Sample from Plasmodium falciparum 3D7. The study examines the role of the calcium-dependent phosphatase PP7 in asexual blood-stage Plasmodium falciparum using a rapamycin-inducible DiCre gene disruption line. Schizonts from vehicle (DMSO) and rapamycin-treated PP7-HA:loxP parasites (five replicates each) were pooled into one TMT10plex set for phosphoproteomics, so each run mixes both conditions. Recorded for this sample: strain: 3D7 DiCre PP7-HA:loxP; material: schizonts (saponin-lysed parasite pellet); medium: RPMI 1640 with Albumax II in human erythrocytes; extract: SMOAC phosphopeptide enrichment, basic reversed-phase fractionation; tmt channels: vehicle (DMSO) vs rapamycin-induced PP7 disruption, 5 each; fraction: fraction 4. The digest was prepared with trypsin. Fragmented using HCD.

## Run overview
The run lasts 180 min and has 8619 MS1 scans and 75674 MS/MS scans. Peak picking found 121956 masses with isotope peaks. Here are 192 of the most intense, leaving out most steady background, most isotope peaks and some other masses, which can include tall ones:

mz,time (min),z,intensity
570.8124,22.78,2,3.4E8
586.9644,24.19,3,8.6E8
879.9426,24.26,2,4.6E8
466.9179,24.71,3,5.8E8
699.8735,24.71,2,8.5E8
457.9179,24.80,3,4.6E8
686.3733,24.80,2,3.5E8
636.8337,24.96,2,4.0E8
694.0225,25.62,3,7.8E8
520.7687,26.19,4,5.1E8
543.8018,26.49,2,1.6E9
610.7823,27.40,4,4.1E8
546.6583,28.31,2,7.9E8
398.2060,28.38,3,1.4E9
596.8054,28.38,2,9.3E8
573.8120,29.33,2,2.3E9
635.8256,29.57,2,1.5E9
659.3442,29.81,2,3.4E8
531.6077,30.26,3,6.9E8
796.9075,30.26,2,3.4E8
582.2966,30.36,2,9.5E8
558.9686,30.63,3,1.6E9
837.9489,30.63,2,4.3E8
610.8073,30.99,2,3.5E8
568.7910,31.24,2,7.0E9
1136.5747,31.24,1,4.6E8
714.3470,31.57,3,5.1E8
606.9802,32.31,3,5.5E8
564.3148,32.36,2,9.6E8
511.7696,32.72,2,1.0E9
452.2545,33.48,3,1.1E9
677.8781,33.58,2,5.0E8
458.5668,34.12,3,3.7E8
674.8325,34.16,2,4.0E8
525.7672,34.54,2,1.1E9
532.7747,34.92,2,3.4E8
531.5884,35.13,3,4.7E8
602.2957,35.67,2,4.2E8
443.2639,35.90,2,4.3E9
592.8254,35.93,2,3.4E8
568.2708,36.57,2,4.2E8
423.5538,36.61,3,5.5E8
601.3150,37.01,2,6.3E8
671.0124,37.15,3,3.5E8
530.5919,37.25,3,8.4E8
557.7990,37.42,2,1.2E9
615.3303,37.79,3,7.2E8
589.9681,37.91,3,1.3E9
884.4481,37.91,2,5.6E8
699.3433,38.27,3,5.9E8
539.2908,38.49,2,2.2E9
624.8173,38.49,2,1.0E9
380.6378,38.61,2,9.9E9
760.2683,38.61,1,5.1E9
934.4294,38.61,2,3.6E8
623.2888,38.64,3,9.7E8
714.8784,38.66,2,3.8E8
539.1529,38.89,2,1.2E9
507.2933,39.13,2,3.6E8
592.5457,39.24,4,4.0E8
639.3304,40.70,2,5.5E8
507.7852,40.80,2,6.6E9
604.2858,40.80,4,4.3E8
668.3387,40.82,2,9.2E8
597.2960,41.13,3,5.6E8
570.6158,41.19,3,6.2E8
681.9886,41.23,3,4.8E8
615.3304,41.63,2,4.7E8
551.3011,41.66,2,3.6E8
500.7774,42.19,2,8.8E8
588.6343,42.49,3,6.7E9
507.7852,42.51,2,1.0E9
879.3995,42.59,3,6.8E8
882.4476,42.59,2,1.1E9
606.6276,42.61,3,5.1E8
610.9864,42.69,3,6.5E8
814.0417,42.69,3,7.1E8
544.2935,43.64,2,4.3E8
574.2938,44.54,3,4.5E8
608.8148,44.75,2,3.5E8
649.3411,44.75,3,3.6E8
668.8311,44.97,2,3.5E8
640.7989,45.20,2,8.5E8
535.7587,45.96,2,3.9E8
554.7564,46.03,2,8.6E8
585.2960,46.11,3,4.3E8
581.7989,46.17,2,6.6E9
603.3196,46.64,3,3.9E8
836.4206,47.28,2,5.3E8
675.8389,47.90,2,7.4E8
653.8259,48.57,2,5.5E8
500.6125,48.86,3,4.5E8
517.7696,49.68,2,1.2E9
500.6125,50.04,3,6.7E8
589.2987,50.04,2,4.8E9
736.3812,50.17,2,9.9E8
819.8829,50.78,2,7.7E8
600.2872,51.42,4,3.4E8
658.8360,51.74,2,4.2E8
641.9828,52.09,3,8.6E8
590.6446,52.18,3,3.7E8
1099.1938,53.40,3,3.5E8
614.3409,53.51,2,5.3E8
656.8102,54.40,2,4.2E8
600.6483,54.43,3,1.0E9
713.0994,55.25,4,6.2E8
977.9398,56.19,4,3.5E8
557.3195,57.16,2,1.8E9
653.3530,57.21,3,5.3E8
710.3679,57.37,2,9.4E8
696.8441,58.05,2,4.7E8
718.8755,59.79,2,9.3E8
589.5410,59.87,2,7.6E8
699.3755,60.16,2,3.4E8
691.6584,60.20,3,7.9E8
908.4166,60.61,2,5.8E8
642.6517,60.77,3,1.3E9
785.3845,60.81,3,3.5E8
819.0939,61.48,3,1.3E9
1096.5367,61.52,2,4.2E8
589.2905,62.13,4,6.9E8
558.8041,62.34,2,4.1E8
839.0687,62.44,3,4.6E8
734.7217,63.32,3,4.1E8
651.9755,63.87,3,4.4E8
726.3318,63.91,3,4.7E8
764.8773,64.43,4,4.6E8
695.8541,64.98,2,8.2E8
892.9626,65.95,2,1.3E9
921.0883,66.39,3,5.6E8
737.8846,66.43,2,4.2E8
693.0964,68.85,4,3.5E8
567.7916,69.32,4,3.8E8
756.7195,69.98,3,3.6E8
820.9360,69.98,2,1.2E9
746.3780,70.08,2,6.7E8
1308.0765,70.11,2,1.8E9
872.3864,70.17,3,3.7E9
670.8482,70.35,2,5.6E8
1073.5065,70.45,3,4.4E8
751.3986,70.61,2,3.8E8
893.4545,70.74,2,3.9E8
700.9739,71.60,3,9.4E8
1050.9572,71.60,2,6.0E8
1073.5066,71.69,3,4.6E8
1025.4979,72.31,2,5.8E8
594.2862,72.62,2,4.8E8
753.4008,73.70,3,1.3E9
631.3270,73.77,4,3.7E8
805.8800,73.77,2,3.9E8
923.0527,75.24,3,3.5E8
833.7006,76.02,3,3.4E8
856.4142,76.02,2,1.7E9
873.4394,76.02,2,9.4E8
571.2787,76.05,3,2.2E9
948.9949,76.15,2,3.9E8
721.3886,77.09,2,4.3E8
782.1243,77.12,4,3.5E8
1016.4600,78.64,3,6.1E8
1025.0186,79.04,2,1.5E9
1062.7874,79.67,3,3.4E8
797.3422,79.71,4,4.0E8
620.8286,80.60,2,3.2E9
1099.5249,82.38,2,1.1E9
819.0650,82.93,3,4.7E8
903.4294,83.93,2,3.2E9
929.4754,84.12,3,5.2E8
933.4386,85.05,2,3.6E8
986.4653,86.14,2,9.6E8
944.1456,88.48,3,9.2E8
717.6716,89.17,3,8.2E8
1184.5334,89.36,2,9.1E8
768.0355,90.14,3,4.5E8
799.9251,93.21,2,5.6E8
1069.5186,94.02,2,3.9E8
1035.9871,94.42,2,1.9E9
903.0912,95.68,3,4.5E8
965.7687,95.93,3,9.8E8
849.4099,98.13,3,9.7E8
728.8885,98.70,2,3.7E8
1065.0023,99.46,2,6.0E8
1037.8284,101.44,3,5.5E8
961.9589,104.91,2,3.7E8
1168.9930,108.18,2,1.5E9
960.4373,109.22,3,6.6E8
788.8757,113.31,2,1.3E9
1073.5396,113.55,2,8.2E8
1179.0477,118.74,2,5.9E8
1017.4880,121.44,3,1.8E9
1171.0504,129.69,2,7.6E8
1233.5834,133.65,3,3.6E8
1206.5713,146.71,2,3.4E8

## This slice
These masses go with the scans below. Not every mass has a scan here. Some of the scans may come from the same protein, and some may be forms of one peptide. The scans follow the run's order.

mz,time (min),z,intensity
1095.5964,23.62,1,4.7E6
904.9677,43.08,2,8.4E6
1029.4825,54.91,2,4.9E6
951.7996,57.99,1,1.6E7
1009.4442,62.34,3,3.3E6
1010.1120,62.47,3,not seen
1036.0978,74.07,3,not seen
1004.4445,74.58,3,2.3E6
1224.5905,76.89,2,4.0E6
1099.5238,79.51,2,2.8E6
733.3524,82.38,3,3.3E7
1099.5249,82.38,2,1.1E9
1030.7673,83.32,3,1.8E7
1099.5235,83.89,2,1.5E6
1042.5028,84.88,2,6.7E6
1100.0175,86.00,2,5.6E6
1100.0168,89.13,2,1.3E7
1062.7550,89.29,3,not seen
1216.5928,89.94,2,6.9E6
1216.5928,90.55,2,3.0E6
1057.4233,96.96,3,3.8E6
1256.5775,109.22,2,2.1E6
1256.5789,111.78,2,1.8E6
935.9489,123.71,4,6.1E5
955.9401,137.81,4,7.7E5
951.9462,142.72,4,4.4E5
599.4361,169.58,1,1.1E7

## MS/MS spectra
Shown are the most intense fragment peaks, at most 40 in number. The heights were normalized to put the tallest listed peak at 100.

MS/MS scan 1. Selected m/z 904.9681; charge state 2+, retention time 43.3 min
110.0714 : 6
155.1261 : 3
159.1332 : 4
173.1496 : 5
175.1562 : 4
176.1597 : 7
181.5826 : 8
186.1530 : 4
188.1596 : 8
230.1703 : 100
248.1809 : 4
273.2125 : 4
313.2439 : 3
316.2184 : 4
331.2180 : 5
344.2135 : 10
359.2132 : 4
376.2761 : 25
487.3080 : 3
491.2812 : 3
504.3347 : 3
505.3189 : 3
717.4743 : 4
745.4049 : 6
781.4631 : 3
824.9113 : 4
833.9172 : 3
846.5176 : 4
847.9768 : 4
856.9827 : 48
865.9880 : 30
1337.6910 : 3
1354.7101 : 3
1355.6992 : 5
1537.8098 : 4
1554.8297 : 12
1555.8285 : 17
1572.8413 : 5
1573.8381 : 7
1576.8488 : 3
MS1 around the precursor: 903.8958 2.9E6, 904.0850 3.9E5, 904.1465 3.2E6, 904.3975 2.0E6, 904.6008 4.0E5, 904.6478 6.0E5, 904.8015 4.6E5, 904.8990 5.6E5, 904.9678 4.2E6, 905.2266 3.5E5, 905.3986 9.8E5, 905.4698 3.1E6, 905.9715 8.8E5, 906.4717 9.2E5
Putative peptide: (tmt)-EK(tmt)ESY(ph)EEK(tmt) (50%); (tmt)-EK(tmt)ES(ph)YEEK(tmt) (40%)
From: Uncharacterized protein (PF3D7_1025900, A0A143ZYA5)
Fragment ions (top candidate):
mz,ion
376.2761,y(1)
505.3189,y(2)
359.2132,b(1)
487.3080,y(2)-H2O
331.2180,a(1)
230.1703,tag ion

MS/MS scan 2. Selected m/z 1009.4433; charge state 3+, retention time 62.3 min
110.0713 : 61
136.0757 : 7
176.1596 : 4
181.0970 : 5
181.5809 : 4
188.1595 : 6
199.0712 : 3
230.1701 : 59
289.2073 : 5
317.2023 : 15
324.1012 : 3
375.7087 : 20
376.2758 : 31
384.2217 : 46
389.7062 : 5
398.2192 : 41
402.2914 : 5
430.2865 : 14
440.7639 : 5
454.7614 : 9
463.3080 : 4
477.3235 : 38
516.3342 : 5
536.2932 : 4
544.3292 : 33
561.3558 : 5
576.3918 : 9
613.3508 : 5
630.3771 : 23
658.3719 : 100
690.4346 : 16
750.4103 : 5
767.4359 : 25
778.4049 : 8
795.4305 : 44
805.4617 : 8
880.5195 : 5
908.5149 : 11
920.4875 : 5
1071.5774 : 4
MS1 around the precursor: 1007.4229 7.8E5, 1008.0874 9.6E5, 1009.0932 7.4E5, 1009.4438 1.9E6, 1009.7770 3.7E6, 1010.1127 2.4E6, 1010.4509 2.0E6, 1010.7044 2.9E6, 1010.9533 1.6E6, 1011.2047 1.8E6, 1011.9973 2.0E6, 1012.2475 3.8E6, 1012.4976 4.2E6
Putative peptide: (tmt)-SLNNHIYC(cam)SM(ox)SES(ph)EEDDNVTK(tmt) (40%); (tmt)-SLNNHIYC(cam)SM(ox)S(ph)ESEEDDNVTK(tmt) (30%); (tmt)-SLNNHIYC(cam)S(ph)M(ox)SESEEDDNVTK(tmt) (30%)
From: Uncharacterized protein (PF3D7_1025900, A0A143ZYA5)
Fragment ions (top candidate):
mz,ion
376.2758,y(1)
477.3235,y(2)
576.3918,y(3)
690.4346,y(4)
805.4617,y(5)
920.4875,y(6)
317.2023,b(1)
430.2865,b(2)
544.3292,b(3)
658.3719,b(4)
795.4305,b(5)
398.2192,b(5)++
908.5149,b(6)
454.7614,b(6)++
1071.5774,b(7)
536.2932,b(7)++
778.4049,b(5)-NH3
389.7062,b(5)-NH3++
289.2073,a(1)
402.2914,a(2)
516.3342,a(3)
630.3771,a(4)
767.4359,a(5)
880.5195,a(6)
324.1012,YC(cam) internal
110.0713,imm(H)
136.0757,imm(Y)
230.1701,tag ion

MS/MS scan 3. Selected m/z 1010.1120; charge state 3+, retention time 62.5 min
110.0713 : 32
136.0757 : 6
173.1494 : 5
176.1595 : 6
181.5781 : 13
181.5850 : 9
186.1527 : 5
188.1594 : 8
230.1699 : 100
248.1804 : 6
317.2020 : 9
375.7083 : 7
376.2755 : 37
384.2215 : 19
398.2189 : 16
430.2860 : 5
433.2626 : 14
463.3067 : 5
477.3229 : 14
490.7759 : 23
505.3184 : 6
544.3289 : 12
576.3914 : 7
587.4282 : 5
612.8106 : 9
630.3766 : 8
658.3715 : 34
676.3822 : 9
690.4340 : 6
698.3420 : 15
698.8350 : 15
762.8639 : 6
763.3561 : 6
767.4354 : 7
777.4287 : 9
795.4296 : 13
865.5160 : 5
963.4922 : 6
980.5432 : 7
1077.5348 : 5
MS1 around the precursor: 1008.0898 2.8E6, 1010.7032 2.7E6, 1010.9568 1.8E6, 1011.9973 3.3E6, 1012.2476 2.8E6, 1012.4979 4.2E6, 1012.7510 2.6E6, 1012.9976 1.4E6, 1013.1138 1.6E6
Putative peptide: (tmt)-SLNNHIYC(cam)SM(ox)SES(ph)EEDDNVTK(tmt) at M+2 (25%); (tmt)-SLNNHIYC(cam)S(ph)M(ox)SESEEDDNVTK(tmt) at M+2 (20%); (tmt)-SLNNHIYC(cam)SM(ox)S(ph)ESEEDDNVTK(tmt) at M+2 (20%); (tmt)-SLNNHIY(ph)C(cam)SM(ox)SESEEDDNVTK(tmt) at M+2 (20%)
From: Uncharacterized protein (PF3D7_1025900, A0A143ZYA5)
Fragment ions (top candidate):
mz,ion
376.2755,y(1)
477.3229,y(2)
576.3914,y(3)
690.4340,y(4)
317.2020,b(1)
430.2860,b(2)
544.3289,b(3)
658.3715,b(4)
795.4296,b(5)
398.2189,b(5)++
630.3766,a(4)
767.4354,a(5)
110.0713,imm(H)
136.0757,imm(Y)
230.1699,tag ion

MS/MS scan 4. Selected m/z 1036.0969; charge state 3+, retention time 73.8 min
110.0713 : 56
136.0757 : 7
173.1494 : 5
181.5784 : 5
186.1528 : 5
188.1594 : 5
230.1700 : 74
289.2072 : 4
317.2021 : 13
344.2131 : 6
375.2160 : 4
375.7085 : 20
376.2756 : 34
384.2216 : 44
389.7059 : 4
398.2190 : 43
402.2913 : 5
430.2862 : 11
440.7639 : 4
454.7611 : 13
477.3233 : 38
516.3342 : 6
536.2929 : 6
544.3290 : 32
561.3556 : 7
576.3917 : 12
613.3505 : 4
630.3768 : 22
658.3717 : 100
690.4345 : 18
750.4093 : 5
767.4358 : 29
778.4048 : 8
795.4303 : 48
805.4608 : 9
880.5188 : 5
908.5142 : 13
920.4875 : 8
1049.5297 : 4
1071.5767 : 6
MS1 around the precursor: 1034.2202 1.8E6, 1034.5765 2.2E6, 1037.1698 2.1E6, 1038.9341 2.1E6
Putative peptide: (tmt)-SLNNHIYC(cam)S(ph)M(ox)SES(ph)EEDDNVTK(tmt) (35%); (tmt)-SLNNHIYC(cam)S(ph)M(ox)S(ph)ESEEDDNVTK(tmt) (35%); (tmt)-SLNNHIYC(cam)SM(ox)S(ph)ES(ph)EEDDNVTK(tmt) (25%)
From: Uncharacterized protein (PF3D7_1025900, A0A143ZYA5)
Fragment ions (top candidate):
mz,ion
376.2756,y(1)
477.3233,y(2)
576.3917,y(3)
690.4345,y(4)
805.4608,y(5)
920.4875,y(6)
1049.5297,y(7)
317.2021,b(1)
430.2862,b(2)
544.3290,b(3)
658.3717,b(4)
795.4303,b(5)
398.2190,b(5)++
908.5142,b(6)
454.7611,b(6)++
1071.5767,b(7)
536.2929,b(7)++
778.4048,b(5)-NH3
389.7059,b(5)-NH3++
289.2072,a(1)
402.2913,a(2)
516.3342,a(3)
630.3768,a(4)
767.4358,a(5)
880.5188,a(6)
110.0713,imm(H)
136.0757,imm(Y)
230.1700,tag ion

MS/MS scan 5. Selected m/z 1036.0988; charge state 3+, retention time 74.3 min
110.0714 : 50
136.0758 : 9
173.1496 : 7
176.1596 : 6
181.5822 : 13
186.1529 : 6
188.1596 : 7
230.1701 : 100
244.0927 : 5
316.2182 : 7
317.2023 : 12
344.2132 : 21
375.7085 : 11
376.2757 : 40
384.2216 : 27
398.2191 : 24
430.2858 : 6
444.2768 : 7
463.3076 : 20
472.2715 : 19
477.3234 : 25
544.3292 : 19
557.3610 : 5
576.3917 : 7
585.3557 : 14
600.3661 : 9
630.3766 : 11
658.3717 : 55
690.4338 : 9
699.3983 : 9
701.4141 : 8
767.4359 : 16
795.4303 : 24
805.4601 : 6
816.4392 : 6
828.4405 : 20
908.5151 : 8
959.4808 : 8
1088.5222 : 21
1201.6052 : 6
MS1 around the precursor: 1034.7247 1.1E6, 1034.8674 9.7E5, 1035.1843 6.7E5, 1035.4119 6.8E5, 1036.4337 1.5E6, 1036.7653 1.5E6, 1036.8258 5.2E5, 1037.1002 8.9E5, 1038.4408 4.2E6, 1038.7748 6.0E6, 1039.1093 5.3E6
Putative peptide: (tmt)-SLNNHIYC(cam)S(ph)M(ox)SES(ph)EEDDNVTK(tmt) (20%); (tmt)-SLNNHIYC(cam)S(ph)M(ox)S(ph)ESEEDDNVTK(tmt) (15%); (tmt)-SLNNHIYC(cam)SM(ox)S(ph)ES(ph)EEDDNVTK(tmt) (15%); (tmt)-SLNNHIY(ph)C(cam)SM(ox)SES(ph)EEDDNVTK(tmt) (15%); none of these (35%)
From: Uncharacterized protein (PF3D7_1025900, A0A143ZYA5), if the peptide is right
Fragment ions (top candidate):
mz,ion
376.2757,y(1)
477.3234,y(2)
576.3917,y(3)
690.4338,y(4)
805.4601,y(5)
317.2023,b(1)
430.2858,b(2)
544.3292,b(3)
658.3717,b(4)
795.4303,b(5)
398.2191,b(5)++
908.5151,b(6)
630.3766,a(4)
767.4359,a(5)
110.0714,imm(H)
136.0758,imm(Y)
230.1701,tag ion

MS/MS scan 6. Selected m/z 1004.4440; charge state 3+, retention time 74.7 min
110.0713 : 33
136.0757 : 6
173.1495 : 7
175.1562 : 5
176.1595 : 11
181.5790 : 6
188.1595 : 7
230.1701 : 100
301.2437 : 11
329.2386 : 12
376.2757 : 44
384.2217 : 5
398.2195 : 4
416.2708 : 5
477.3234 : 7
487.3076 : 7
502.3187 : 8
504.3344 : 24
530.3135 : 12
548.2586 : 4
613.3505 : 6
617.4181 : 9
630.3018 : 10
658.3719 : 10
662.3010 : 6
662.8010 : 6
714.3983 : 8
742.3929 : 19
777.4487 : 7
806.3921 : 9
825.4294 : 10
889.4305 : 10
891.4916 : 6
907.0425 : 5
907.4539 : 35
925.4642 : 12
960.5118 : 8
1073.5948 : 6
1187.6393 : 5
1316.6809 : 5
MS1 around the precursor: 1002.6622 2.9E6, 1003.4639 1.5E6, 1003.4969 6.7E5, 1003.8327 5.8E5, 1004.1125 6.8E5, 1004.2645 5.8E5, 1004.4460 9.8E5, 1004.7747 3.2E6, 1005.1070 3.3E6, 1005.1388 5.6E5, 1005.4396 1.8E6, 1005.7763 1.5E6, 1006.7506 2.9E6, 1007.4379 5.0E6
Putative peptide: (tmt)-SLNNHIY(ph)C(cam)SMSESEEDDNVTK(tmt) at M+1 (25%); (tmt)-SLNNHIYC(cam)S(ph)MSESEEDDNVTK(tmt) at M+1 (10%); (tmt)-SLNNHIYC(cam)SMSES(ph)EEDDNVTK(tmt) at M+1 (10%); (tmt)-SLNNHIYC(cam)SMS(ph)ESEEDDNVTK(tmt) at M+1 (10%); none of these (45%)
From: Uncharacterized protein (PF3D7_1025900, A0A143ZYA5), if the peptide is right
Fragment ions (top candidate):
mz,ion
376.2757,y(1)
477.3234,y(2)
658.3719,b(4)
398.2195,b(5)++
891.4916,b(6)-NH3
110.0713,imm(H)
136.0757,imm(Y)
230.1701,tag ion

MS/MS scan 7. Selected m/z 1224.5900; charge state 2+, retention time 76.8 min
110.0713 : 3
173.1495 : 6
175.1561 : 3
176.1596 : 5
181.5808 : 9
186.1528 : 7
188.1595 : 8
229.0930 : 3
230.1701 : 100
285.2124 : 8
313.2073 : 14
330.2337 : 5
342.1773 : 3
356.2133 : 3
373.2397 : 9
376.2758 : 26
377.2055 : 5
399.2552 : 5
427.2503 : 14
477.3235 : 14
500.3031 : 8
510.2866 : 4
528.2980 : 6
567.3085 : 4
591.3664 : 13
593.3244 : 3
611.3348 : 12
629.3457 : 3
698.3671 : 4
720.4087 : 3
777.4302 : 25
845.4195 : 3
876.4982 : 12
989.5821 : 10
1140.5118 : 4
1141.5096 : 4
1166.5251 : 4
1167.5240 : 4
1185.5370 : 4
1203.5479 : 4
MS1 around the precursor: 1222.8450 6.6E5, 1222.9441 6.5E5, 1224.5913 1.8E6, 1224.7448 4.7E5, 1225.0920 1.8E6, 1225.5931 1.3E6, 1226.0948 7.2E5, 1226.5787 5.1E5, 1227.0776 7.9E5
Putative peptide: (tmt)-M(ox)NTTS(ph)EENNILVGENTK(tmt) (40%); (tmt)-M(ox)NTT(ph)SEENNILVGENTK(tmt) (30%); (tmt)-M(ox)NT(ph)TSEENNILVGENTK(tmt) (30%)
From: Uncharacterized protein (PF3D7_1025900, A0A143ZYA5)
Fragment ions (top candidate):
mz,ion
376.2758,y(1)
477.3235,y(2)
591.3664,y(3)
720.4087,y(4)
777.4302,y(5)
876.4982,y(6)
989.5821,y(7)
377.2055,b(1)
427.2503,b(2)-CH4SO
528.2980,b(3)-CH4SO
629.3457,b(4)-CH4SO
342.1773,NNI internal
230.1701,tag ion

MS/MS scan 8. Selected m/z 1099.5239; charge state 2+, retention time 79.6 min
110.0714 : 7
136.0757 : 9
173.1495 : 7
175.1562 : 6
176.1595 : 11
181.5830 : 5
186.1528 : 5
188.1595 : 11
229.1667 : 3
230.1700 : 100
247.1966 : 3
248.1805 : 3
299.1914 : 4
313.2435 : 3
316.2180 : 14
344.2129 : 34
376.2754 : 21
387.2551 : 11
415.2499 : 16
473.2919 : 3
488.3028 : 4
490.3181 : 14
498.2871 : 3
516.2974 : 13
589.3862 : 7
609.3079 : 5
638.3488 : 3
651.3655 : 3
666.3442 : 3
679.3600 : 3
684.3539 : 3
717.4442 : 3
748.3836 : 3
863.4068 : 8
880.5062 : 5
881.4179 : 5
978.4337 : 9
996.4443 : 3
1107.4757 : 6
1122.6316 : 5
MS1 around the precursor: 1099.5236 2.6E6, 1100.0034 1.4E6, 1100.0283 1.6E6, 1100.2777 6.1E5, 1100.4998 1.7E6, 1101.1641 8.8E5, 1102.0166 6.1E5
Putative peptide: (tmt)-NATYS(ph)DDEIYQVNK(tmt) (99%)
From: BOS complex subunit TMEM147 (PF3D7_1007000, Q8IJX1)
Fragment ions:
mz,ion
376.2754,y(1)
490.3181,y(2)
589.3862,y(3)
717.4442,y(4)
880.5062,y(5)
1122.6316,y(7)
344.2129,b(1)
415.2499,b(2)
516.2974,b(3)
679.3600,b(4)
473.2919,y(2)-NH3
498.2871,b(3)-H2O
748.3836,b(5)-H3PO4
863.4068,b(6)-H3PO4
978.4337,b(7)-H3PO4
1107.4757,b(8)-H3PO4
316.2180,a(1)
387.2551,a(2)
488.3028,a(3)
651.3655,a(4)
136.0757,imm(Y)
230.1700,tag ion

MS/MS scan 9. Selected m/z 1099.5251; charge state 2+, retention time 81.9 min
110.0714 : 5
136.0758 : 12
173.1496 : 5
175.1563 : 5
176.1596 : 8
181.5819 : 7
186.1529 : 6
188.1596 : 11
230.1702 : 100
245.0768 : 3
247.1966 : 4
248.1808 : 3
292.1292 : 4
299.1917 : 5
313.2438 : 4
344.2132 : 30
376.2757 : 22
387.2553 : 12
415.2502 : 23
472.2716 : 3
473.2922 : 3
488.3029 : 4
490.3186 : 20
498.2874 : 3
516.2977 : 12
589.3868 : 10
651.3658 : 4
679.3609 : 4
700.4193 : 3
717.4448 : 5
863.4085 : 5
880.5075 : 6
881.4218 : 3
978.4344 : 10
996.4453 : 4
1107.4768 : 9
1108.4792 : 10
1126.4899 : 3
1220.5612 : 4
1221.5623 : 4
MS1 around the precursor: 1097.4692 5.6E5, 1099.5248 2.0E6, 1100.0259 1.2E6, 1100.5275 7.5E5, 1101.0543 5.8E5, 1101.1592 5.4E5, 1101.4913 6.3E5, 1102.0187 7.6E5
Same precursor as scan 8, but 2 min later. Shared peaks include that scan's b(2), b(3), b(4), y(1), y(2), y(3), y(4) and y(5).
Putative peptide: (tmt)-NATYS(ph)DDEIYQVNK(tmt) (99%)
From: BOS complex subunit TMEM147 (PF3D7_1007000, Q8IJX1)
Fragment ions:
mz,ion
376.2757,y(1)
490.3186,y(2)
589.3868,y(3)
717.4448,y(4)
880.5075,y(5)
344.2132,b(1)
415.2502,b(2)
516.2977,b(3)
679.3609,b(4)
473.2922,y(2)-NH3
700.4193,y(4)-NH3
498.2874,b(3)-H2O
863.4085,b(6)-H3PO4
978.4344,b(7)-H3PO4
1107.4768,b(8)-H3PO4
1220.5612,b(9)-H3PO4
387.2553,a(2)
488.3029,a(3)
651.3658,a(4)
245.0768,DE internal
292.1292,YQ internal
136.0758,imm(Y)
230.1702,tag ion
1108.4792,b(8)-H3PO4 isotope
1221.5623,b(9)-H3PO4 isotope

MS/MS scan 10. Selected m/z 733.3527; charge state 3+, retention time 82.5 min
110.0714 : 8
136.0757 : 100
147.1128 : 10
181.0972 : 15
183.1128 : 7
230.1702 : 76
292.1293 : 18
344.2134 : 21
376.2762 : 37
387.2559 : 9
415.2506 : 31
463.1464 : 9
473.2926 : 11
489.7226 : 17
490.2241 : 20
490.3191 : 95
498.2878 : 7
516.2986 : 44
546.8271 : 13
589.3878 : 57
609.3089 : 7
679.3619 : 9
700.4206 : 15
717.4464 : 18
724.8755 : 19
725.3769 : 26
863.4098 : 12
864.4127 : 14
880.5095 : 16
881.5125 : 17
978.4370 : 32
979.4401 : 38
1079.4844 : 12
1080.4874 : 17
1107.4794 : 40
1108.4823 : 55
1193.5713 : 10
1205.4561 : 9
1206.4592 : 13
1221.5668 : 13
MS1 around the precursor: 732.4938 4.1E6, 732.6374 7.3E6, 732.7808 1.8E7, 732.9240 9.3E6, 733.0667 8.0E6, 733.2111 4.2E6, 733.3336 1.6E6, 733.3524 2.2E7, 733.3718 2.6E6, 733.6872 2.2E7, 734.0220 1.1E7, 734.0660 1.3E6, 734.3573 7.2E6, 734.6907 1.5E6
The same neutral mass as scan 9, at another charge. Shared peaks include that scan's b(2), b(3), b(4), y(1), y(2), y(3), y(4) and y(5).
Putative peptide: (tmt)-NATYS(ph)DDEIYQVNK(tmt) (99%)
From: BOS complex subunit TMEM147 (PF3D7_1007000, Q8IJX1)
Fragment ions:
mz,ion
376.2762,y(1)
490.3191,y(2)
589.3878,y(3)
717.4464,y(4)
880.5095,y(5)
344.2134,b(1)
415.2506,b(2)
516.2986,b(3)
679.3619,b(4)
1205.4561,b(8)
473.2926,y(2)-NH3
700.4206,y(4)-NH3
498.2878,b(3)-H2O
863.4098,b(6)-H3PO4
978.4370,b(7)-H3PO4
1107.4794,b(8)-H3PO4
387.2559,a(2)
292.1293,YQ internal
136.0757,imm(Y)
230.1702,tag ion
881.5125,y(5) isotope
979.4401,b(7)-H3PO4 isotope
1206.4592,b(8) isotope

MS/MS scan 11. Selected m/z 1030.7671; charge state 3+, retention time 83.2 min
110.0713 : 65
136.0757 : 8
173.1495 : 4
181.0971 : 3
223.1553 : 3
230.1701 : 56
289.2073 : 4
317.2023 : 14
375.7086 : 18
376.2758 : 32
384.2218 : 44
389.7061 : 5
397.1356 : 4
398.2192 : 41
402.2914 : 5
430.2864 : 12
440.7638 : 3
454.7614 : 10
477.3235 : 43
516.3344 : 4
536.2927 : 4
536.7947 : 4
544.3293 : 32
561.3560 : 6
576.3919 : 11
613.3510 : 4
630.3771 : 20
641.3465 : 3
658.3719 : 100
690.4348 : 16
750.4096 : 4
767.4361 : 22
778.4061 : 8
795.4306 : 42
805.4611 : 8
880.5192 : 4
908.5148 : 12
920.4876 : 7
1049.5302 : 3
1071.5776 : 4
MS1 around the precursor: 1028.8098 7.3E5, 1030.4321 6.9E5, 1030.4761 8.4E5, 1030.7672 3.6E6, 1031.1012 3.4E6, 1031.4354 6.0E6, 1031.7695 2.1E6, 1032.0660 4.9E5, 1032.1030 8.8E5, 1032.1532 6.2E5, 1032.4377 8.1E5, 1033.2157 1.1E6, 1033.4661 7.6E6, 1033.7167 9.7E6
Putative peptide: (tmt)-SLNNHIYC(cam)S(ph)MSES(ph)EEDDNVTK(tmt) (35%); (tmt)-SLNNHIYC(cam)S(ph)MS(ph)ESEEDDNVTK(tmt) (35%); (tmt)-SLNNHIYC(cam)SMS(ph)ES(ph)EEDDNVTK(tmt) (25%)
From: Uncharacterized protein (PF3D7_1025900, A0A143ZYA5)
Fragment ions (top candidate):
mz,ion
376.2758,y(1)
477.3235,y(2)
576.3919,y(3)
690.4348,y(4)
805.4611,y(5)
920.4876,y(6)
1049.5302,y(7)
317.2023,b(1)
430.2864,b(2)
544.3293,b(3)
658.3719,b(4)
795.4306,b(5)
398.2192,b(5)++
908.5148,b(6)
454.7614,b(6)++
1071.5776,b(7)
536.2927,b(7)++
641.3465,b(4)-NH3
778.4061,b(5)-NH3
389.7061,b(5)-NH3++
289.2073,a(1)
402.2914,a(2)
516.3344,a(3)
630.3771,a(4)
767.4361,a(5)
880.5192,a(6)
110.0713,imm(H)
136.0757,imm(Y)
230.1701,tag ion
536.7947,b(7)++ isotope

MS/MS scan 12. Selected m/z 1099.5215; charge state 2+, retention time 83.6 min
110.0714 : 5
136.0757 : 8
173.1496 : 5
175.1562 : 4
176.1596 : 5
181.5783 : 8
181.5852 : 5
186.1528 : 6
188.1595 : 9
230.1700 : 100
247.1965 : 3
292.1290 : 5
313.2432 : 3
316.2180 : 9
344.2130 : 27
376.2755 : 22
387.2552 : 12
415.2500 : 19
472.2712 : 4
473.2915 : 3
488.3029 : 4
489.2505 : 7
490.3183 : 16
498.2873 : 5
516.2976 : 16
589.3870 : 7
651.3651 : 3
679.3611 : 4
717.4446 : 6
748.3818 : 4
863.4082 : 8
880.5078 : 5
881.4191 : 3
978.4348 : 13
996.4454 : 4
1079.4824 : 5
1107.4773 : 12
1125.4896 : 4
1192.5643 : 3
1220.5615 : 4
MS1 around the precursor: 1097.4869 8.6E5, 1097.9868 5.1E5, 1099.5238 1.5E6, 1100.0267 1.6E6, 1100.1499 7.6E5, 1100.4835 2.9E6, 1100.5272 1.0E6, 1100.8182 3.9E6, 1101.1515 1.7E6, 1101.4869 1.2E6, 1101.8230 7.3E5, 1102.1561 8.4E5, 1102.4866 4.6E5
The same precursor as scan 8, but 4 min later. The peaks in common include that scan's b(2), b(3), b(4), y(1), y(2), y(3), y(4) and y(5).
Putative peptide: (tmt)-NATYS(ph)DDEIYQVNK(tmt) (95%); (tmt)-NATYSDDEIY(ph)QVNK(tmt) (5%)
From: BOS complex subunit TMEM147 (PF3D7_1007000, Q8IJX1)
Fragment ions (top candidate):
mz,ion
376.2755,y(1)
490.3183,y(2)
589.3870,y(3)
717.4446,y(4)
880.5078,y(5)
344.2130,b(1)
415.2500,b(2)
516.2976,b(3)
679.3611,b(4)
473.2915,y(2)-NH3
498.2873,b(3)-H2O
748.3818,b(5)-H3PO4
863.4082,b(6)-H3PO4
978.4348,b(7)-H3PO4
1107.4773,b(8)-H3PO4
1220.5615,b(9)-H3PO4
316.2180,a(1)
387.2552,a(2)
488.3029,a(3)
651.3651,a(4)
292.1290,YQ internal
136.0757,imm(Y)
230.1700,tag ion

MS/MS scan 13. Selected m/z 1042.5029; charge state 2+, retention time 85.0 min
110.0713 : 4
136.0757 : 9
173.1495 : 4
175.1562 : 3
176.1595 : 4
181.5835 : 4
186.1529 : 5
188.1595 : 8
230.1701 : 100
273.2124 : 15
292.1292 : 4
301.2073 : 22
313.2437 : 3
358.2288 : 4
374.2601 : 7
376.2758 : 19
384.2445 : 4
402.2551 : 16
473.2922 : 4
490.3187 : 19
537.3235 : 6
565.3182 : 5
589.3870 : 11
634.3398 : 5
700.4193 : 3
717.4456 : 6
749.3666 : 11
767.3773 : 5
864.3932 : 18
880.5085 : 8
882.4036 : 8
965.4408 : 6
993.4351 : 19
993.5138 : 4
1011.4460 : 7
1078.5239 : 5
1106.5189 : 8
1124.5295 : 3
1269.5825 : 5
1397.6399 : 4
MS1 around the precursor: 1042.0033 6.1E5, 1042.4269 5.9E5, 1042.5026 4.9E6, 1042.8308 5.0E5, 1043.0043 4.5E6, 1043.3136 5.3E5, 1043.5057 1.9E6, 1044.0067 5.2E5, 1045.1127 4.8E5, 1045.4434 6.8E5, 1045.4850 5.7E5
Relative to scan 12, this peptide measures about 114.04 Da lighter. Shared peaks include scan 12's y(1), y(2), y(3), y(4) and y(5). Moved by the same mass: that scan's b(2) to 301.2073 (b(1) here), b(3) to 402.2551 (b(2) here), b(4) to 565.3182 (b(3) here).
Putative peptide: (tmt)-ATYS(ph)DDEIYQVNK(tmt) (99%)
From: BOS complex subunit TMEM147 (PF3D7_1007000, Q8IJX1)
Fragment ions:
mz,ion
376.2758,y(1)
490.3187,y(2)
589.3870,y(3)
717.4456,y(4)
880.5085,y(5)
301.2073,b(1)
402.2551,b(2)
565.3182,b(3)
473.2922,y(2)-NH3
700.4193,y(4)-NH3
384.2445,b(2)-H2O
634.3398,b(4)-H3PO4
749.3666,b(5)-H3PO4
864.3932,b(6)-H3PO4
993.4351,b(7)-H3PO4
1106.5189,b(8)-H3PO4
1269.5825,b(9)-H3PO4
1397.6399,b(10)-H3PO4
273.2124,a(1)
374.2601,a(2)
537.3235,a(3)
993.5138,precursor-H3PO4++
292.1292,YQ internal
136.0757,imm(Y)
230.1701,tag ion

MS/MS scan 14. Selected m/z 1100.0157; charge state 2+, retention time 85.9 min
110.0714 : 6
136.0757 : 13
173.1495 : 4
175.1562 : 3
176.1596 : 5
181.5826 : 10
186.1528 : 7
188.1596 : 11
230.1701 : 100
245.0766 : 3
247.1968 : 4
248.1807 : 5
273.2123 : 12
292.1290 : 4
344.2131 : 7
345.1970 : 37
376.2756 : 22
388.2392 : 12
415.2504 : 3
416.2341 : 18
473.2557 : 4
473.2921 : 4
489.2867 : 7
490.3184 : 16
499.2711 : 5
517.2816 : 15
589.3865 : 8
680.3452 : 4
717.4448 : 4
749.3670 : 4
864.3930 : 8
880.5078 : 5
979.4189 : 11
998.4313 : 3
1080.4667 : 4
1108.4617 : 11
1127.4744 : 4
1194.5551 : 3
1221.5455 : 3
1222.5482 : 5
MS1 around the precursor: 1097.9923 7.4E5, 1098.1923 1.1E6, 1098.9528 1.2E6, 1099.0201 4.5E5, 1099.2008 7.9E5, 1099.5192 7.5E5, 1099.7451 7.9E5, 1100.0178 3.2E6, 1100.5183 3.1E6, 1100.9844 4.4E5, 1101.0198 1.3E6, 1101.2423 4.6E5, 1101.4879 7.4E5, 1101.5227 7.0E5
Compared with scan 10, the neutral mass is about 0.98 Da heavier. The peaks in common include that scan's y(1), y(2), y(3), y(4) and y(5). Shifted by that mass: scan 10's b(1) to 345.1970, b(2) to 416.2341, b(3) to 517.2816.
Putative peptide: (tmt)-N(deam)ATY(ph)SDDEIYQVNK(tmt) (85%); none of these (15%)
From: BOS complex subunit TMEM147 (PF3D7_1007000, Q8IJX1)
Fragment ions:
mz,ion
376.2756,y(1)
490.3184,y(2)
589.3865,y(3)
717.4448,y(4)
880.5078,y(5)
345.1970,b(1)
416.2341,b(2)
517.2816,b(3)
473.2921,y(2)-NH3
499.2711,b(3)-H2O
388.2392,a(2)
489.2867,a(3)
136.0757,imm(Y)
230.1701,tag ion

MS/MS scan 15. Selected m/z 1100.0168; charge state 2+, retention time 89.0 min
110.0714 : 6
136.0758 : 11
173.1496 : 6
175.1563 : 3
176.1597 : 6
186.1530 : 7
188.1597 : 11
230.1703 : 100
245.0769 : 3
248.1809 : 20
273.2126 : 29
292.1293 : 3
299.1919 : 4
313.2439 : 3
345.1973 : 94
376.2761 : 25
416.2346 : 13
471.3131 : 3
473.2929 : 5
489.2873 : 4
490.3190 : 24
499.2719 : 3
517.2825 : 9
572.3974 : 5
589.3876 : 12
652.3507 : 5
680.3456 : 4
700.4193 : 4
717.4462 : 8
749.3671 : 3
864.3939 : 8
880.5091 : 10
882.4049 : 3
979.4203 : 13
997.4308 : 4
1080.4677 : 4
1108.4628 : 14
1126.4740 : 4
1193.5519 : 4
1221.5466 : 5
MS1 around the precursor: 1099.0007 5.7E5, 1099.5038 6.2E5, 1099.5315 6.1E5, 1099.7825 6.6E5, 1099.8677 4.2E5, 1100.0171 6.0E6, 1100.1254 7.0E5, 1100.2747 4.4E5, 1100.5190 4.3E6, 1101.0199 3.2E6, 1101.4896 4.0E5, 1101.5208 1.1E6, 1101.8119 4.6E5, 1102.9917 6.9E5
The same precursor as scan 14, but 3 min later. A modification may sit on another residue here, which would move the fragments between the two sites. Recurring here: scan 14's b(1), b(2), y(1), y(2), y(3), y(4) and y(5).
Putative peptide: (tmt)-N(deam)AT(ph)YSDDEIYQVNK(tmt) (75%); none of these (25%)
From: BOS complex subunit TMEM147 (PF3D7_1007000, Q8IJX1), if the peptide is right
Fragment ions:
mz,ion
376.2761,y(1)
490.3190,y(2)
589.3876,y(3)
717.4462,y(4)
880.5091,y(5)
345.1973,b(1)
416.2346,b(2)
473.2929,y(2)-NH3
700.4193,y(4)-NH3
499.2719,b(3)-H3PO4
749.3671,b(5)-H3PO4
864.3939,b(6)-H3PO4
979.4203,b(7)-H3PO4
1108.4628,b(8)-H3PO4
1221.5466,b(9)-H3PO4
245.0769,DE internal
292.1293,YQ internal
136.0758,imm(Y)
230.1703,tag ion

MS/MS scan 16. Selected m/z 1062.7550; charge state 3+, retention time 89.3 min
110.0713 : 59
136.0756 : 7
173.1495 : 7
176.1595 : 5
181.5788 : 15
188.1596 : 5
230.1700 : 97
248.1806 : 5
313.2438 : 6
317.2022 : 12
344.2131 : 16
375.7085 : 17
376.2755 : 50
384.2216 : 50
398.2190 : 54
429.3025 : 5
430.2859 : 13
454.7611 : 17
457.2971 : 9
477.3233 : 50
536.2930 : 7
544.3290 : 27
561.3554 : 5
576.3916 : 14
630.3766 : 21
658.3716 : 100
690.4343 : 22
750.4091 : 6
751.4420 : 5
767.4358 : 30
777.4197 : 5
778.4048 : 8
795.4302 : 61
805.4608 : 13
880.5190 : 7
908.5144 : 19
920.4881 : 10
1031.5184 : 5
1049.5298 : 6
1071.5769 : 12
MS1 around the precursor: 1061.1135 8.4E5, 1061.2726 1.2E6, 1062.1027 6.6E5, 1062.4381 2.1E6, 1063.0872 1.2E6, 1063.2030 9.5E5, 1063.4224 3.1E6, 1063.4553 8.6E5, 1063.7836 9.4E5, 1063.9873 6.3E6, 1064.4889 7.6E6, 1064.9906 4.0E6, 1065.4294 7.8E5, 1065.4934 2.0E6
Putative peptide: (tmt)-SLNNHIYC(cam)S(ph)M(ox)S(ph)ES(ph)EEDDNVTK(tmt) (95%)
From: Uncharacterized protein (PF3D7_1025900, A0A143ZYA5)
Fragment ions:
mz,ion
376.2755,y(1)
477.3233,y(2)
576.3916,y(3)
690.4343,y(4)
805.4608,y(5)
920.4881,y(6)
1049.5298,y(7)
317.2022,b(1)
430.2859,b(2)
544.3290,b(3)
658.3716,b(4)
795.4302,b(5)
398.2190,b(5)++
908.5144,b(6)
454.7611,b(6)++
1071.5769,b(7)
536.2930,b(7)++
1031.5184,y(7)-H2O
777.4197,b(5)-H2O
778.4048,b(5)-NH3
630.3766,a(4)
767.4358,a(5)
880.5190,a(6)
110.0713,imm(H)
136.0756,imm(Y)
230.1700,tag ion

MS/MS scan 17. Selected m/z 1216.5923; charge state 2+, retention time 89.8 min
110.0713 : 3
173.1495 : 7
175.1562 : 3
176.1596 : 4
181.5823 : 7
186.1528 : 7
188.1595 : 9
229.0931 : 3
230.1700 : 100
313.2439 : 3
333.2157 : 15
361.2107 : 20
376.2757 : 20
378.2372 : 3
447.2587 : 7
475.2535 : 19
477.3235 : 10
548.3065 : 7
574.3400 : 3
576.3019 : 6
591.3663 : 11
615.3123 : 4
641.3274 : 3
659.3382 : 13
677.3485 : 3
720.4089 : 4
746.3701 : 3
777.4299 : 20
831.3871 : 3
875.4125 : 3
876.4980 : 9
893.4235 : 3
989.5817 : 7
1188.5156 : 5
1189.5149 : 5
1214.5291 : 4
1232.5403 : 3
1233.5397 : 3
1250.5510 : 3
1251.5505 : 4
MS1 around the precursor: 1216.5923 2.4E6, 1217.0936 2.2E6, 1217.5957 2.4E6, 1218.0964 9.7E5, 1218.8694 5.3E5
Putative peptide: (tmt)-MNTTS(ph)EENNILVGENTK(tmt) (95%)
From: Uncharacterized protein (PF3D7_1025900, A0A143ZYA5)
Fragment ions:
mz,ion
376.2757,y(1)
477.3235,y(2)
591.3663,y(3)
720.4089,y(4)
777.4299,y(5)
876.4980,y(6)
989.5817,y(7)
361.2107,b(1)
475.2535,b(2)
576.3019,b(3)
677.3485,b(4)
574.3400,y(3)-NH3
659.3382,b(4)-H2O
746.3701,b(5)-H3PO4
875.4125,b(6)-H3PO4
1232.5403,b(9)-H3PO4
333.2157,a(1)
447.2587,a(2)
548.3065,a(3)
229.0931,NN internal
230.1700,tag ion
1233.5397,b(9)-H3PO4 isotope

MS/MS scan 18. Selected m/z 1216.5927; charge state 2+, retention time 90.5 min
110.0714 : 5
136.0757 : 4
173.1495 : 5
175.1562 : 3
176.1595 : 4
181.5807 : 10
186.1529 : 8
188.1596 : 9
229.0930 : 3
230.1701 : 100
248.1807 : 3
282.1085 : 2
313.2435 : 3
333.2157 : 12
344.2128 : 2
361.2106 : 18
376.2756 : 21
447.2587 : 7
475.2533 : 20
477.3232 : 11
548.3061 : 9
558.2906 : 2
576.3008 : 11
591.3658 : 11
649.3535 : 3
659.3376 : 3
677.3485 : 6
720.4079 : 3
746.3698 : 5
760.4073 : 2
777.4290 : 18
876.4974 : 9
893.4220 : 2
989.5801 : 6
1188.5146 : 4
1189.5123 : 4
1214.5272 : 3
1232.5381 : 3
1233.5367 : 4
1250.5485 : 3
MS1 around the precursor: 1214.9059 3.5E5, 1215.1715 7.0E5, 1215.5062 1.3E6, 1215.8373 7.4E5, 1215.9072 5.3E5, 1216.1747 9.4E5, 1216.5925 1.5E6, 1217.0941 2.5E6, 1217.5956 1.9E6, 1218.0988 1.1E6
The same precursor as scan 17. Shared peaks include scan 17's b(4), y(1), y(2), y(3), y(4), y(5), y(6) and y(7).
Putative peptide: (tmt)-MNTTS(ph)EENNILVGENTK(tmt) (95%)
From: Uncharacterized protein (PF3D7_1025900, A0A143ZYA5)
Fragment ions:
mz,ion
376.2756,y(1)
477.3232,y(2)
591.3658,y(3)
720.4079,y(4)
777.4290,y(5)
876.4974,y(6)
989.5801,y(7)
361.2106,b(1)
475.2533,b(2)
576.3008,b(3)
677.3485,b(4)
760.4073,y(5)-NH3
558.2906,b(3)-H2O
659.3376,b(4)-H2O
746.3698,b(5)-H3PO4
1232.5381,b(9)-H3PO4
333.2157,a(1)
447.2587,a(2)
548.3061,a(3)
649.3535,a(4)
229.0930,NN internal
230.1701,tag ion
1233.5367,b(9)-H3PO4 isotope

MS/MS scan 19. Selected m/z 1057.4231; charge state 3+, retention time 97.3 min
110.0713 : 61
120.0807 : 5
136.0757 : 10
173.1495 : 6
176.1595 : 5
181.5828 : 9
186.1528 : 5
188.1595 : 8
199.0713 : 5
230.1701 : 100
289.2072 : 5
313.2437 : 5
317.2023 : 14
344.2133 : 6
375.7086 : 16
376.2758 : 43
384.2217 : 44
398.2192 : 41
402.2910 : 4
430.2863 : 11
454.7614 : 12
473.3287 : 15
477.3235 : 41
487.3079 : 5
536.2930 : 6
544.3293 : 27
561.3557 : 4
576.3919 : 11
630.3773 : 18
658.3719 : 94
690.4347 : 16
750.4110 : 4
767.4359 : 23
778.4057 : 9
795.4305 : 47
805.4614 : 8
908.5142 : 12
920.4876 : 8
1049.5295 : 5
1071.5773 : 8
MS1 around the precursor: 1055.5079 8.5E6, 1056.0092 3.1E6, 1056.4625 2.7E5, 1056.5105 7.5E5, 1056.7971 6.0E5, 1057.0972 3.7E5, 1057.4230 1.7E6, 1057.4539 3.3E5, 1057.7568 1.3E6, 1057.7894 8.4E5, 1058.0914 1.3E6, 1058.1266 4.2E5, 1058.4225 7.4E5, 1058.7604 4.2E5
Compared with scan 16, this peptide measures about 16.00 Da lighter. The peaks in common include that scan's b(7)++, y(1), y(2), y(3), y(4), y(5), y(6) and y(7).
Putative peptide: (tmt)-SLNNHIYC(cam)S(ph)MS(ph)ES(ph)EEDDNVTK(tmt) (95%)
From: Uncharacterized protein (PF3D7_1025900, A0A143ZYA5)
Fragment ions:
mz,ion
376.2758,y(1)
477.3235,y(2)
576.3919,y(3)
690.4347,y(4)
805.4614,y(5)
920.4876,y(6)
1049.5295,y(7)
317.2023,b(1)
430.2863,b(2)
544.3293,b(3)
658.3719,b(4)
795.4305,b(5)
398.2192,b(5)++
908.5142,b(6)
454.7614,b(6)++
1071.5773,b(7)
536.2930,b(7)++
778.4057,b(5)-NH3
289.2072,a(1)
402.2910,a(2)
630.3773,a(4)
767.4359,a(5)
110.0713,imm(H)
136.0757,imm(Y)
230.1701,tag ion

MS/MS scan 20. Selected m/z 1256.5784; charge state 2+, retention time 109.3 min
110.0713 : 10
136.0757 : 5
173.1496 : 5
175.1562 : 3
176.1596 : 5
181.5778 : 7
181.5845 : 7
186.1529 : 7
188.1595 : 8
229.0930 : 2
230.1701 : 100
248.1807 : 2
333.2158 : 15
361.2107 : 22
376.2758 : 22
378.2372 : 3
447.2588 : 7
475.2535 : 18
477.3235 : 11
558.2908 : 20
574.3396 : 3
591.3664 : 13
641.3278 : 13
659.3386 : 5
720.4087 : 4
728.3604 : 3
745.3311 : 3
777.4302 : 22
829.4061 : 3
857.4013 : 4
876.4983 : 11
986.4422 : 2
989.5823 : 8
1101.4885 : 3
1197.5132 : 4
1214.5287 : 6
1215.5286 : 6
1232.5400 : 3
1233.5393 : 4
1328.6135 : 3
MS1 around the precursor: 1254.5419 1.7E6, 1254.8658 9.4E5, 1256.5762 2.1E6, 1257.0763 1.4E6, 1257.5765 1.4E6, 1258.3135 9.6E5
Against scan 18, the neutral mass is about 79.97 Da heavier. The peaks in common include that scan's b(2), y(1), y(2), y(3), y(4), y(5), y(6) and y(7).
Putative peptide: (tmt)-MNT(ph)TS(ph)EENNILVGENTK(tmt) (85%); (tmt)-MNTT(ph)S(ph)EENNILVGENTK(tmt) (15%)
From: Uncharacterized protein (PF3D7_1025900, A0A143ZYA5)
Fragment ions (top candidate):
mz,ion
376.2758,y(1)
477.3235,y(2)
591.3664,y(3)
720.4087,y(4)
777.4302,y(5)
876.4983,y(6)
989.5823,y(7)
361.2107,b(1)
475.2535,b(2)
574.3396,y(3)-NH3
558.2908,b(3)-H3PO4
659.3386,b(4)-H3PO4
333.2158,a(1)
447.2588,a(2)
229.0930,NN internal
230.1701,tag ion

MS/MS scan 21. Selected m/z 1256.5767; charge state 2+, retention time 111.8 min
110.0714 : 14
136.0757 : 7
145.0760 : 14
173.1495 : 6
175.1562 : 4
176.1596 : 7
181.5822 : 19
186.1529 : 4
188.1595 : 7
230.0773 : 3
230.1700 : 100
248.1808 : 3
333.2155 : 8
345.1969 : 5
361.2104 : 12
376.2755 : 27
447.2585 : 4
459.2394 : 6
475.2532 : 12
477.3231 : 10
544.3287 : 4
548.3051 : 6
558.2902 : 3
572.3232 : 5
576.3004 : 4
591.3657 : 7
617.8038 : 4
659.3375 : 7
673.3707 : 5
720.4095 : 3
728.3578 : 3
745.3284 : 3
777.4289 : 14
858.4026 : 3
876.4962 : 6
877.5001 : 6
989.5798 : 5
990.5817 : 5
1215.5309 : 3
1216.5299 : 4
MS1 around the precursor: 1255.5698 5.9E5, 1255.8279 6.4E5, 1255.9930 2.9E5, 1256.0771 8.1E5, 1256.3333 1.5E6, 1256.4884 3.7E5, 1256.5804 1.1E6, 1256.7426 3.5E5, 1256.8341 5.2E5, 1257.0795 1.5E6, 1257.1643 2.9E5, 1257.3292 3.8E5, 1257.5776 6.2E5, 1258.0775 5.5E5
Same precursor as scan 20, but 3 min later. A modification may sit on another residue here, which would move the fragments between the two sites. The peaks in common include scan 20's b(2), y(1), y(2), y(3), y(4), y(5), y(6) and y(7).
Putative peptide: (tmt)-MNTT(ph)S(ph)EENNILVGENTK(tmt) (95%)
From: Uncharacterized protein (PF3D7_1025900, A0A143ZYA5)
Fragment ions:
mz,ion
376.2755,y(1)
477.3231,y(2)
591.3657,y(3)
720.4095,y(4)
777.4289,y(5)
876.4962,y(6)
989.5798,y(7)
361.2104,b(1)
475.2532,b(2)
576.3004,b(3)
558.2902,b(3)-H2O
659.3375,b(4)-H3PO4
333.2155,a(1)
447.2585,a(2)
548.3051,a(3)
230.1700,tag ion
877.5001,y(6) isotope
990.5817,y(7) isotope

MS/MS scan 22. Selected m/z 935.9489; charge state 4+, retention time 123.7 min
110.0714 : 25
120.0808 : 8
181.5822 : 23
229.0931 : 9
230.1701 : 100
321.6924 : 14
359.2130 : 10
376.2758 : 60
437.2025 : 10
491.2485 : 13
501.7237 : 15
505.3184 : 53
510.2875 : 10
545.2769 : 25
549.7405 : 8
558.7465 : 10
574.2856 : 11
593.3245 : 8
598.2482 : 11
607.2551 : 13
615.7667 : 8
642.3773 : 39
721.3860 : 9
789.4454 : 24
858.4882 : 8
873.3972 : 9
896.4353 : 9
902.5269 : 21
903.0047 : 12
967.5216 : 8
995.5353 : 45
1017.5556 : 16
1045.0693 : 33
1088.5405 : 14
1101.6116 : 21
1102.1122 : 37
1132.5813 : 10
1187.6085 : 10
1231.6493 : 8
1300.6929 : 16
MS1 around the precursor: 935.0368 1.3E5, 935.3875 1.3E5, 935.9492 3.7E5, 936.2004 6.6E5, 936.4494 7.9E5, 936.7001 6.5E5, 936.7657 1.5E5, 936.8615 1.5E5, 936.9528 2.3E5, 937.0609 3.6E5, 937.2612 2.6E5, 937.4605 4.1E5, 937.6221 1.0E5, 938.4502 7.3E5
Putative peptide: (tmt)-M(ox)NT(ph)TS(ph)EENNILVGENTK(tmt)VDDIFHEK(tmt) (45%); (tmt)-M(ox)NT(ph)T(ph)SEENNILVGENTK(tmt)VDDIFHEK(tmt) (35%); (tmt)-M(ox)NTT(ph)S(ph)EENNILVGENTK(tmt)VDDIFHEK(tmt) (15%)
From: Uncharacterized protein (PF3D7_1025900, A0A143ZYA5)
Fragment ions (top candidate):
mz,ion
376.2758,y(1)
505.3184,y(2)
642.3773,y(3)
321.6924,y(3)++
789.4454,y(4)
902.5269,y(5)
1017.5556,y(6)
1132.5813,y(7)
1231.6493,y(8)
995.5353,y(13)++
1045.0693,y(14)++
1101.6116,y(15)++
491.2485,b(2)
574.2856,b(3)-H3PO4
229.0931,NN internal
110.0714,imm(H)
120.0808,imm(F)
230.1701,tag ion
1102.1122,y(15)++ isotope

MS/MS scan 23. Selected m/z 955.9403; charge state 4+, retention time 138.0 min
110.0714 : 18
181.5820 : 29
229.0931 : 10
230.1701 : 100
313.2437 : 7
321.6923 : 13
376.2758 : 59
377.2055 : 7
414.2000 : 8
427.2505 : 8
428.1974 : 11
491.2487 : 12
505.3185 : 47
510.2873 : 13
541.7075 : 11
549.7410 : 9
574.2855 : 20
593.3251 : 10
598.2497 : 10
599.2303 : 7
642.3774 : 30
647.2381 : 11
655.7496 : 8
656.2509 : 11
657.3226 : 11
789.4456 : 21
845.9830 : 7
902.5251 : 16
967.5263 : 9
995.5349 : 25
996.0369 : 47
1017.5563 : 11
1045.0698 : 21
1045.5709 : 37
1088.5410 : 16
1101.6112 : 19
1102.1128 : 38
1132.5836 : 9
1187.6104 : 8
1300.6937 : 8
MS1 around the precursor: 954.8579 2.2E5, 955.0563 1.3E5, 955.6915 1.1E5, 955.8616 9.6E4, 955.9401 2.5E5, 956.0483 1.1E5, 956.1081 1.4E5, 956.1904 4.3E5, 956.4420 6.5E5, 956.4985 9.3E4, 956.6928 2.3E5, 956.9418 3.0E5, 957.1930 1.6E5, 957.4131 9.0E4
Putative peptide: (tmt)-M(ox)NT(ph)T(ph)S(ph)EENNILVGENTK(tmt)VDDIFHEK(tmt) (98%)
From: Uncharacterized protein (PF3D7_1025900, A0A143ZYA5)
Fragment ions:
mz,ion
376.2758,y(1)
505.3185,y(2)
642.3774,y(3)
321.6923,y(3)++
789.4456,y(4)
902.5251,y(5)
1017.5563,y(6)
1132.5836,y(7)
995.5349,y(13)++
1045.0698,y(14)++
1101.6112,y(15)++
377.2055,b(1)
491.2487,b(2)
427.2505,b(2)-CH4SO
574.2855,b(3)-H3PO4
229.0931,NN internal
110.0714,imm(H)
230.1701,tag ion
996.0369,y(13)++ isotope
1045.5709,y(14)++ isotope
1102.1128,y(15)++ isotope

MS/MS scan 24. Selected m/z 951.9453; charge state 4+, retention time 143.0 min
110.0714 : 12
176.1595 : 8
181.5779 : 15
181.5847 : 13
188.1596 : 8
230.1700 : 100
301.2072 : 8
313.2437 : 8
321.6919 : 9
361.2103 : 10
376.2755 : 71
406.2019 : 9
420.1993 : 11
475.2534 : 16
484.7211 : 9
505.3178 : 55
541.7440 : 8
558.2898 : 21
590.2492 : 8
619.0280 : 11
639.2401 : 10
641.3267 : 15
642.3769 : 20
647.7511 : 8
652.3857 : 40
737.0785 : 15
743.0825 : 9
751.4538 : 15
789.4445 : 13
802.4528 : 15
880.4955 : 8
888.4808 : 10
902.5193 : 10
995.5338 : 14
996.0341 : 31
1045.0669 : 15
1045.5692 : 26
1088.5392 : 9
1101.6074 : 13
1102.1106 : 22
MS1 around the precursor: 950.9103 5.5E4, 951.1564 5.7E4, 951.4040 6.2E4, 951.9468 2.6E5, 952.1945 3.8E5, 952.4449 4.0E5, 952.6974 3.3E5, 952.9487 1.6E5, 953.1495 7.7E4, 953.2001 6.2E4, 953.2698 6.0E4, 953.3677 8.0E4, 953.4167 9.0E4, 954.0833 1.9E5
Relative to scan 23, this peptide measures about 15.98 Da lighter. Shared peaks include that scan's y(1), y(2), y(3), y(3)++, y(4), y(13)++, y(14)++ and y(15)++.
Putative peptide: (tmt)-MNT(ph)T(ph)S(ph)EENNILVGENTK(tmt)VDDIFHEK(tmt) (90%)
From: Uncharacterized protein (PF3D7_1025900, A0A143ZYA5)
Fragment ions:
mz,ion
376.2755,y(1)
505.3178,y(2)
642.3769,y(3)
321.6919,y(3)++
789.4445,y(4)
995.5338,y(13)++
1045.0669,y(14)++
1101.6074,y(15)++
361.2103,b(1)
475.2534,b(2)
558.2898,b(3)-H3PO4
639.2401,b(3)-NH3
110.0714,imm(H)
230.1700,tag ion
996.0341,y(13)++ isotope
1045.5692,y(14)++ isotope
1102.1106,y(15)++ isotope

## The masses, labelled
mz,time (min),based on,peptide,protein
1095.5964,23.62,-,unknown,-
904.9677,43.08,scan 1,(tmt)-EK(tmt)ESY(ph)EEK(tmt) (site uncertain),Uncharacterized protein (A0A143ZYA5)
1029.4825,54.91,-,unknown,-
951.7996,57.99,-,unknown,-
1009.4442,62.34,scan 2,(tmt)-SLNNHIYC(cam)SM(ox)SES(ph)EEDDNVTK(tmt) (site uncertain),Uncharacterized protein (A0A143ZYA5)
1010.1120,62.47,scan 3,(tmt)-SLNNHIYC(cam)SM(ox)SES(ph)EEDDNVTK(tmt) at M+2 (site uncertain),Uncharacterized protein (A0A143ZYA5)
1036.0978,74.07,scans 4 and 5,(tmt)-SLNNHIYC(cam)S(ph)M(ox)SES(ph)EEDDNVTK(tmt) (site uncertain),Uncharacterized protein (A0A143ZYA5)
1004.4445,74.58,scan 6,(tmt)-SLNNHIY(ph)C(cam)SMSESEEDDNVTK(tmt) at M+1 (only a guess),"Uncharacterized protein (A0A143ZYA5), if the peptide is right"
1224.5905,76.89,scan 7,(tmt)-M(ox)NTTS(ph)EENNILVGENTK(tmt) (site uncertain),Uncharacterized protein (A0A143ZYA5)
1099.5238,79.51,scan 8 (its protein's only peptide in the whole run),(tmt)-NATYS(ph)DDEIYQVNK(tmt),BOS complex subunit TMEM147 (Q8IJX1) (rests on one peptide)
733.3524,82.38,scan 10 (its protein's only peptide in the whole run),(tmt)-NATYS(ph)DDEIYQVNK(tmt),BOS complex subunit TMEM147 (Q8IJX1) (rests on one peptide)
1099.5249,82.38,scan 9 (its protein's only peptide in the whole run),(tmt)-NATYS(ph)DDEIYQVNK(tmt),BOS complex subunit TMEM147 (Q8IJX1) (rests on one peptide)
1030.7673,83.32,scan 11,(tmt)-SLNNHIYC(cam)S(ph)MSES(ph)EEDDNVTK(tmt) (site uncertain),Uncharacterized protein (A0A143ZYA5)
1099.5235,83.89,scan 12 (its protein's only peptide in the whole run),(tmt)-NATYS(ph)DDEIYQVNK(tmt) (site uncertain),BOS complex subunit TMEM147 (Q8IJX1) (rests on one peptide)
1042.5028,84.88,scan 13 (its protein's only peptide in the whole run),(tmt)-ATYS(ph)DDEIYQVNK(tmt),BOS complex subunit TMEM147 (Q8IJX1) (rests on one peptide)
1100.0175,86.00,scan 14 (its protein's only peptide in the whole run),(tmt)-N(deam)ATY(ph)SDDEIYQVNK(tmt),BOS complex subunit TMEM147 (Q8IJX1) (rests on one peptide)
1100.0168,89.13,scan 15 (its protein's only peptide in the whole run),(tmt)-N(deam)AT(ph)YSDDEIYQVNK(tmt) (uncertain),"BOS complex subunit TMEM147 (Q8IJX1), if the peptide is right (rests on one peptide)"
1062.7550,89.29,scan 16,(tmt)-SLNNHIYC(cam)S(ph)M(ox)S(ph)ES(ph)EEDDNVTK(tmt),Uncharacterized protein (A0A143ZYA5)
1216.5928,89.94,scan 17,(tmt)-MNTTS(ph)EENNILVGENTK(tmt),Uncharacterized protein (A0A143ZYA5)
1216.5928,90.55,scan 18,(tmt)-MNTTS(ph)EENNILVGENTK(tmt),Uncharacterized protein (A0A143ZYA5)
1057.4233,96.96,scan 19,(tmt)-SLNNHIYC(cam)S(ph)MS(ph)ES(ph)EEDDNVTK(tmt),Uncharacterized protein (A0A143ZYA5)
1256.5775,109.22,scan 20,(tmt)-MNT(ph)TS(ph)EENNILVGENTK(tmt) (site uncertain),Uncharacterized protein (A0A143ZYA5)
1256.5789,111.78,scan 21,(tmt)-MNTT(ph)S(ph)EENNILVGENTK(tmt),Uncharacterized protein (A0A143ZYA5)
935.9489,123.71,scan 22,(tmt)-M(ox)NT(ph)TS(ph)EENNILVGENTK(tmt)VDDIFHEK(tmt) (site uncertain),Uncharacterized protein (A0A143ZYA5)
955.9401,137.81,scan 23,(tmt)-M(ox)NT(ph)T(ph)S(ph)EENNILVGENTK(tmt)VDDIFHEK(tmt),Uncharacterized protein (A0A143ZYA5)
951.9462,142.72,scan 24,(tmt)-MNT(ph)T(ph)S(ph)EENNILVGENTK(tmt)VDDIFHEK(tmt),Uncharacterized protein (A0A143ZYA5)
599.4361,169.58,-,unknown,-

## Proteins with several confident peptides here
- Scans 1, 2, 3, 4, 7, 11, 16, 17, 18, 19, 20, 21, 22, 23 and 24: 4 peptides of Uncharacterized protein (PF3D7_1025900, A0A143ZYA5). These scans cover residues 1076-1083, 1087-1111 and 1125-1145 of its 1331 residues. Scans 5 and 6 may belong here too.
- Scans 8, 9, 10, 12, 13 and 14: 2 peptides of BOS complex subunit TMEM147 (PF3D7_1007000, Q8IJX1). These scans cover residues 235-248 of its 260 residues. Scan 15 may belong here too.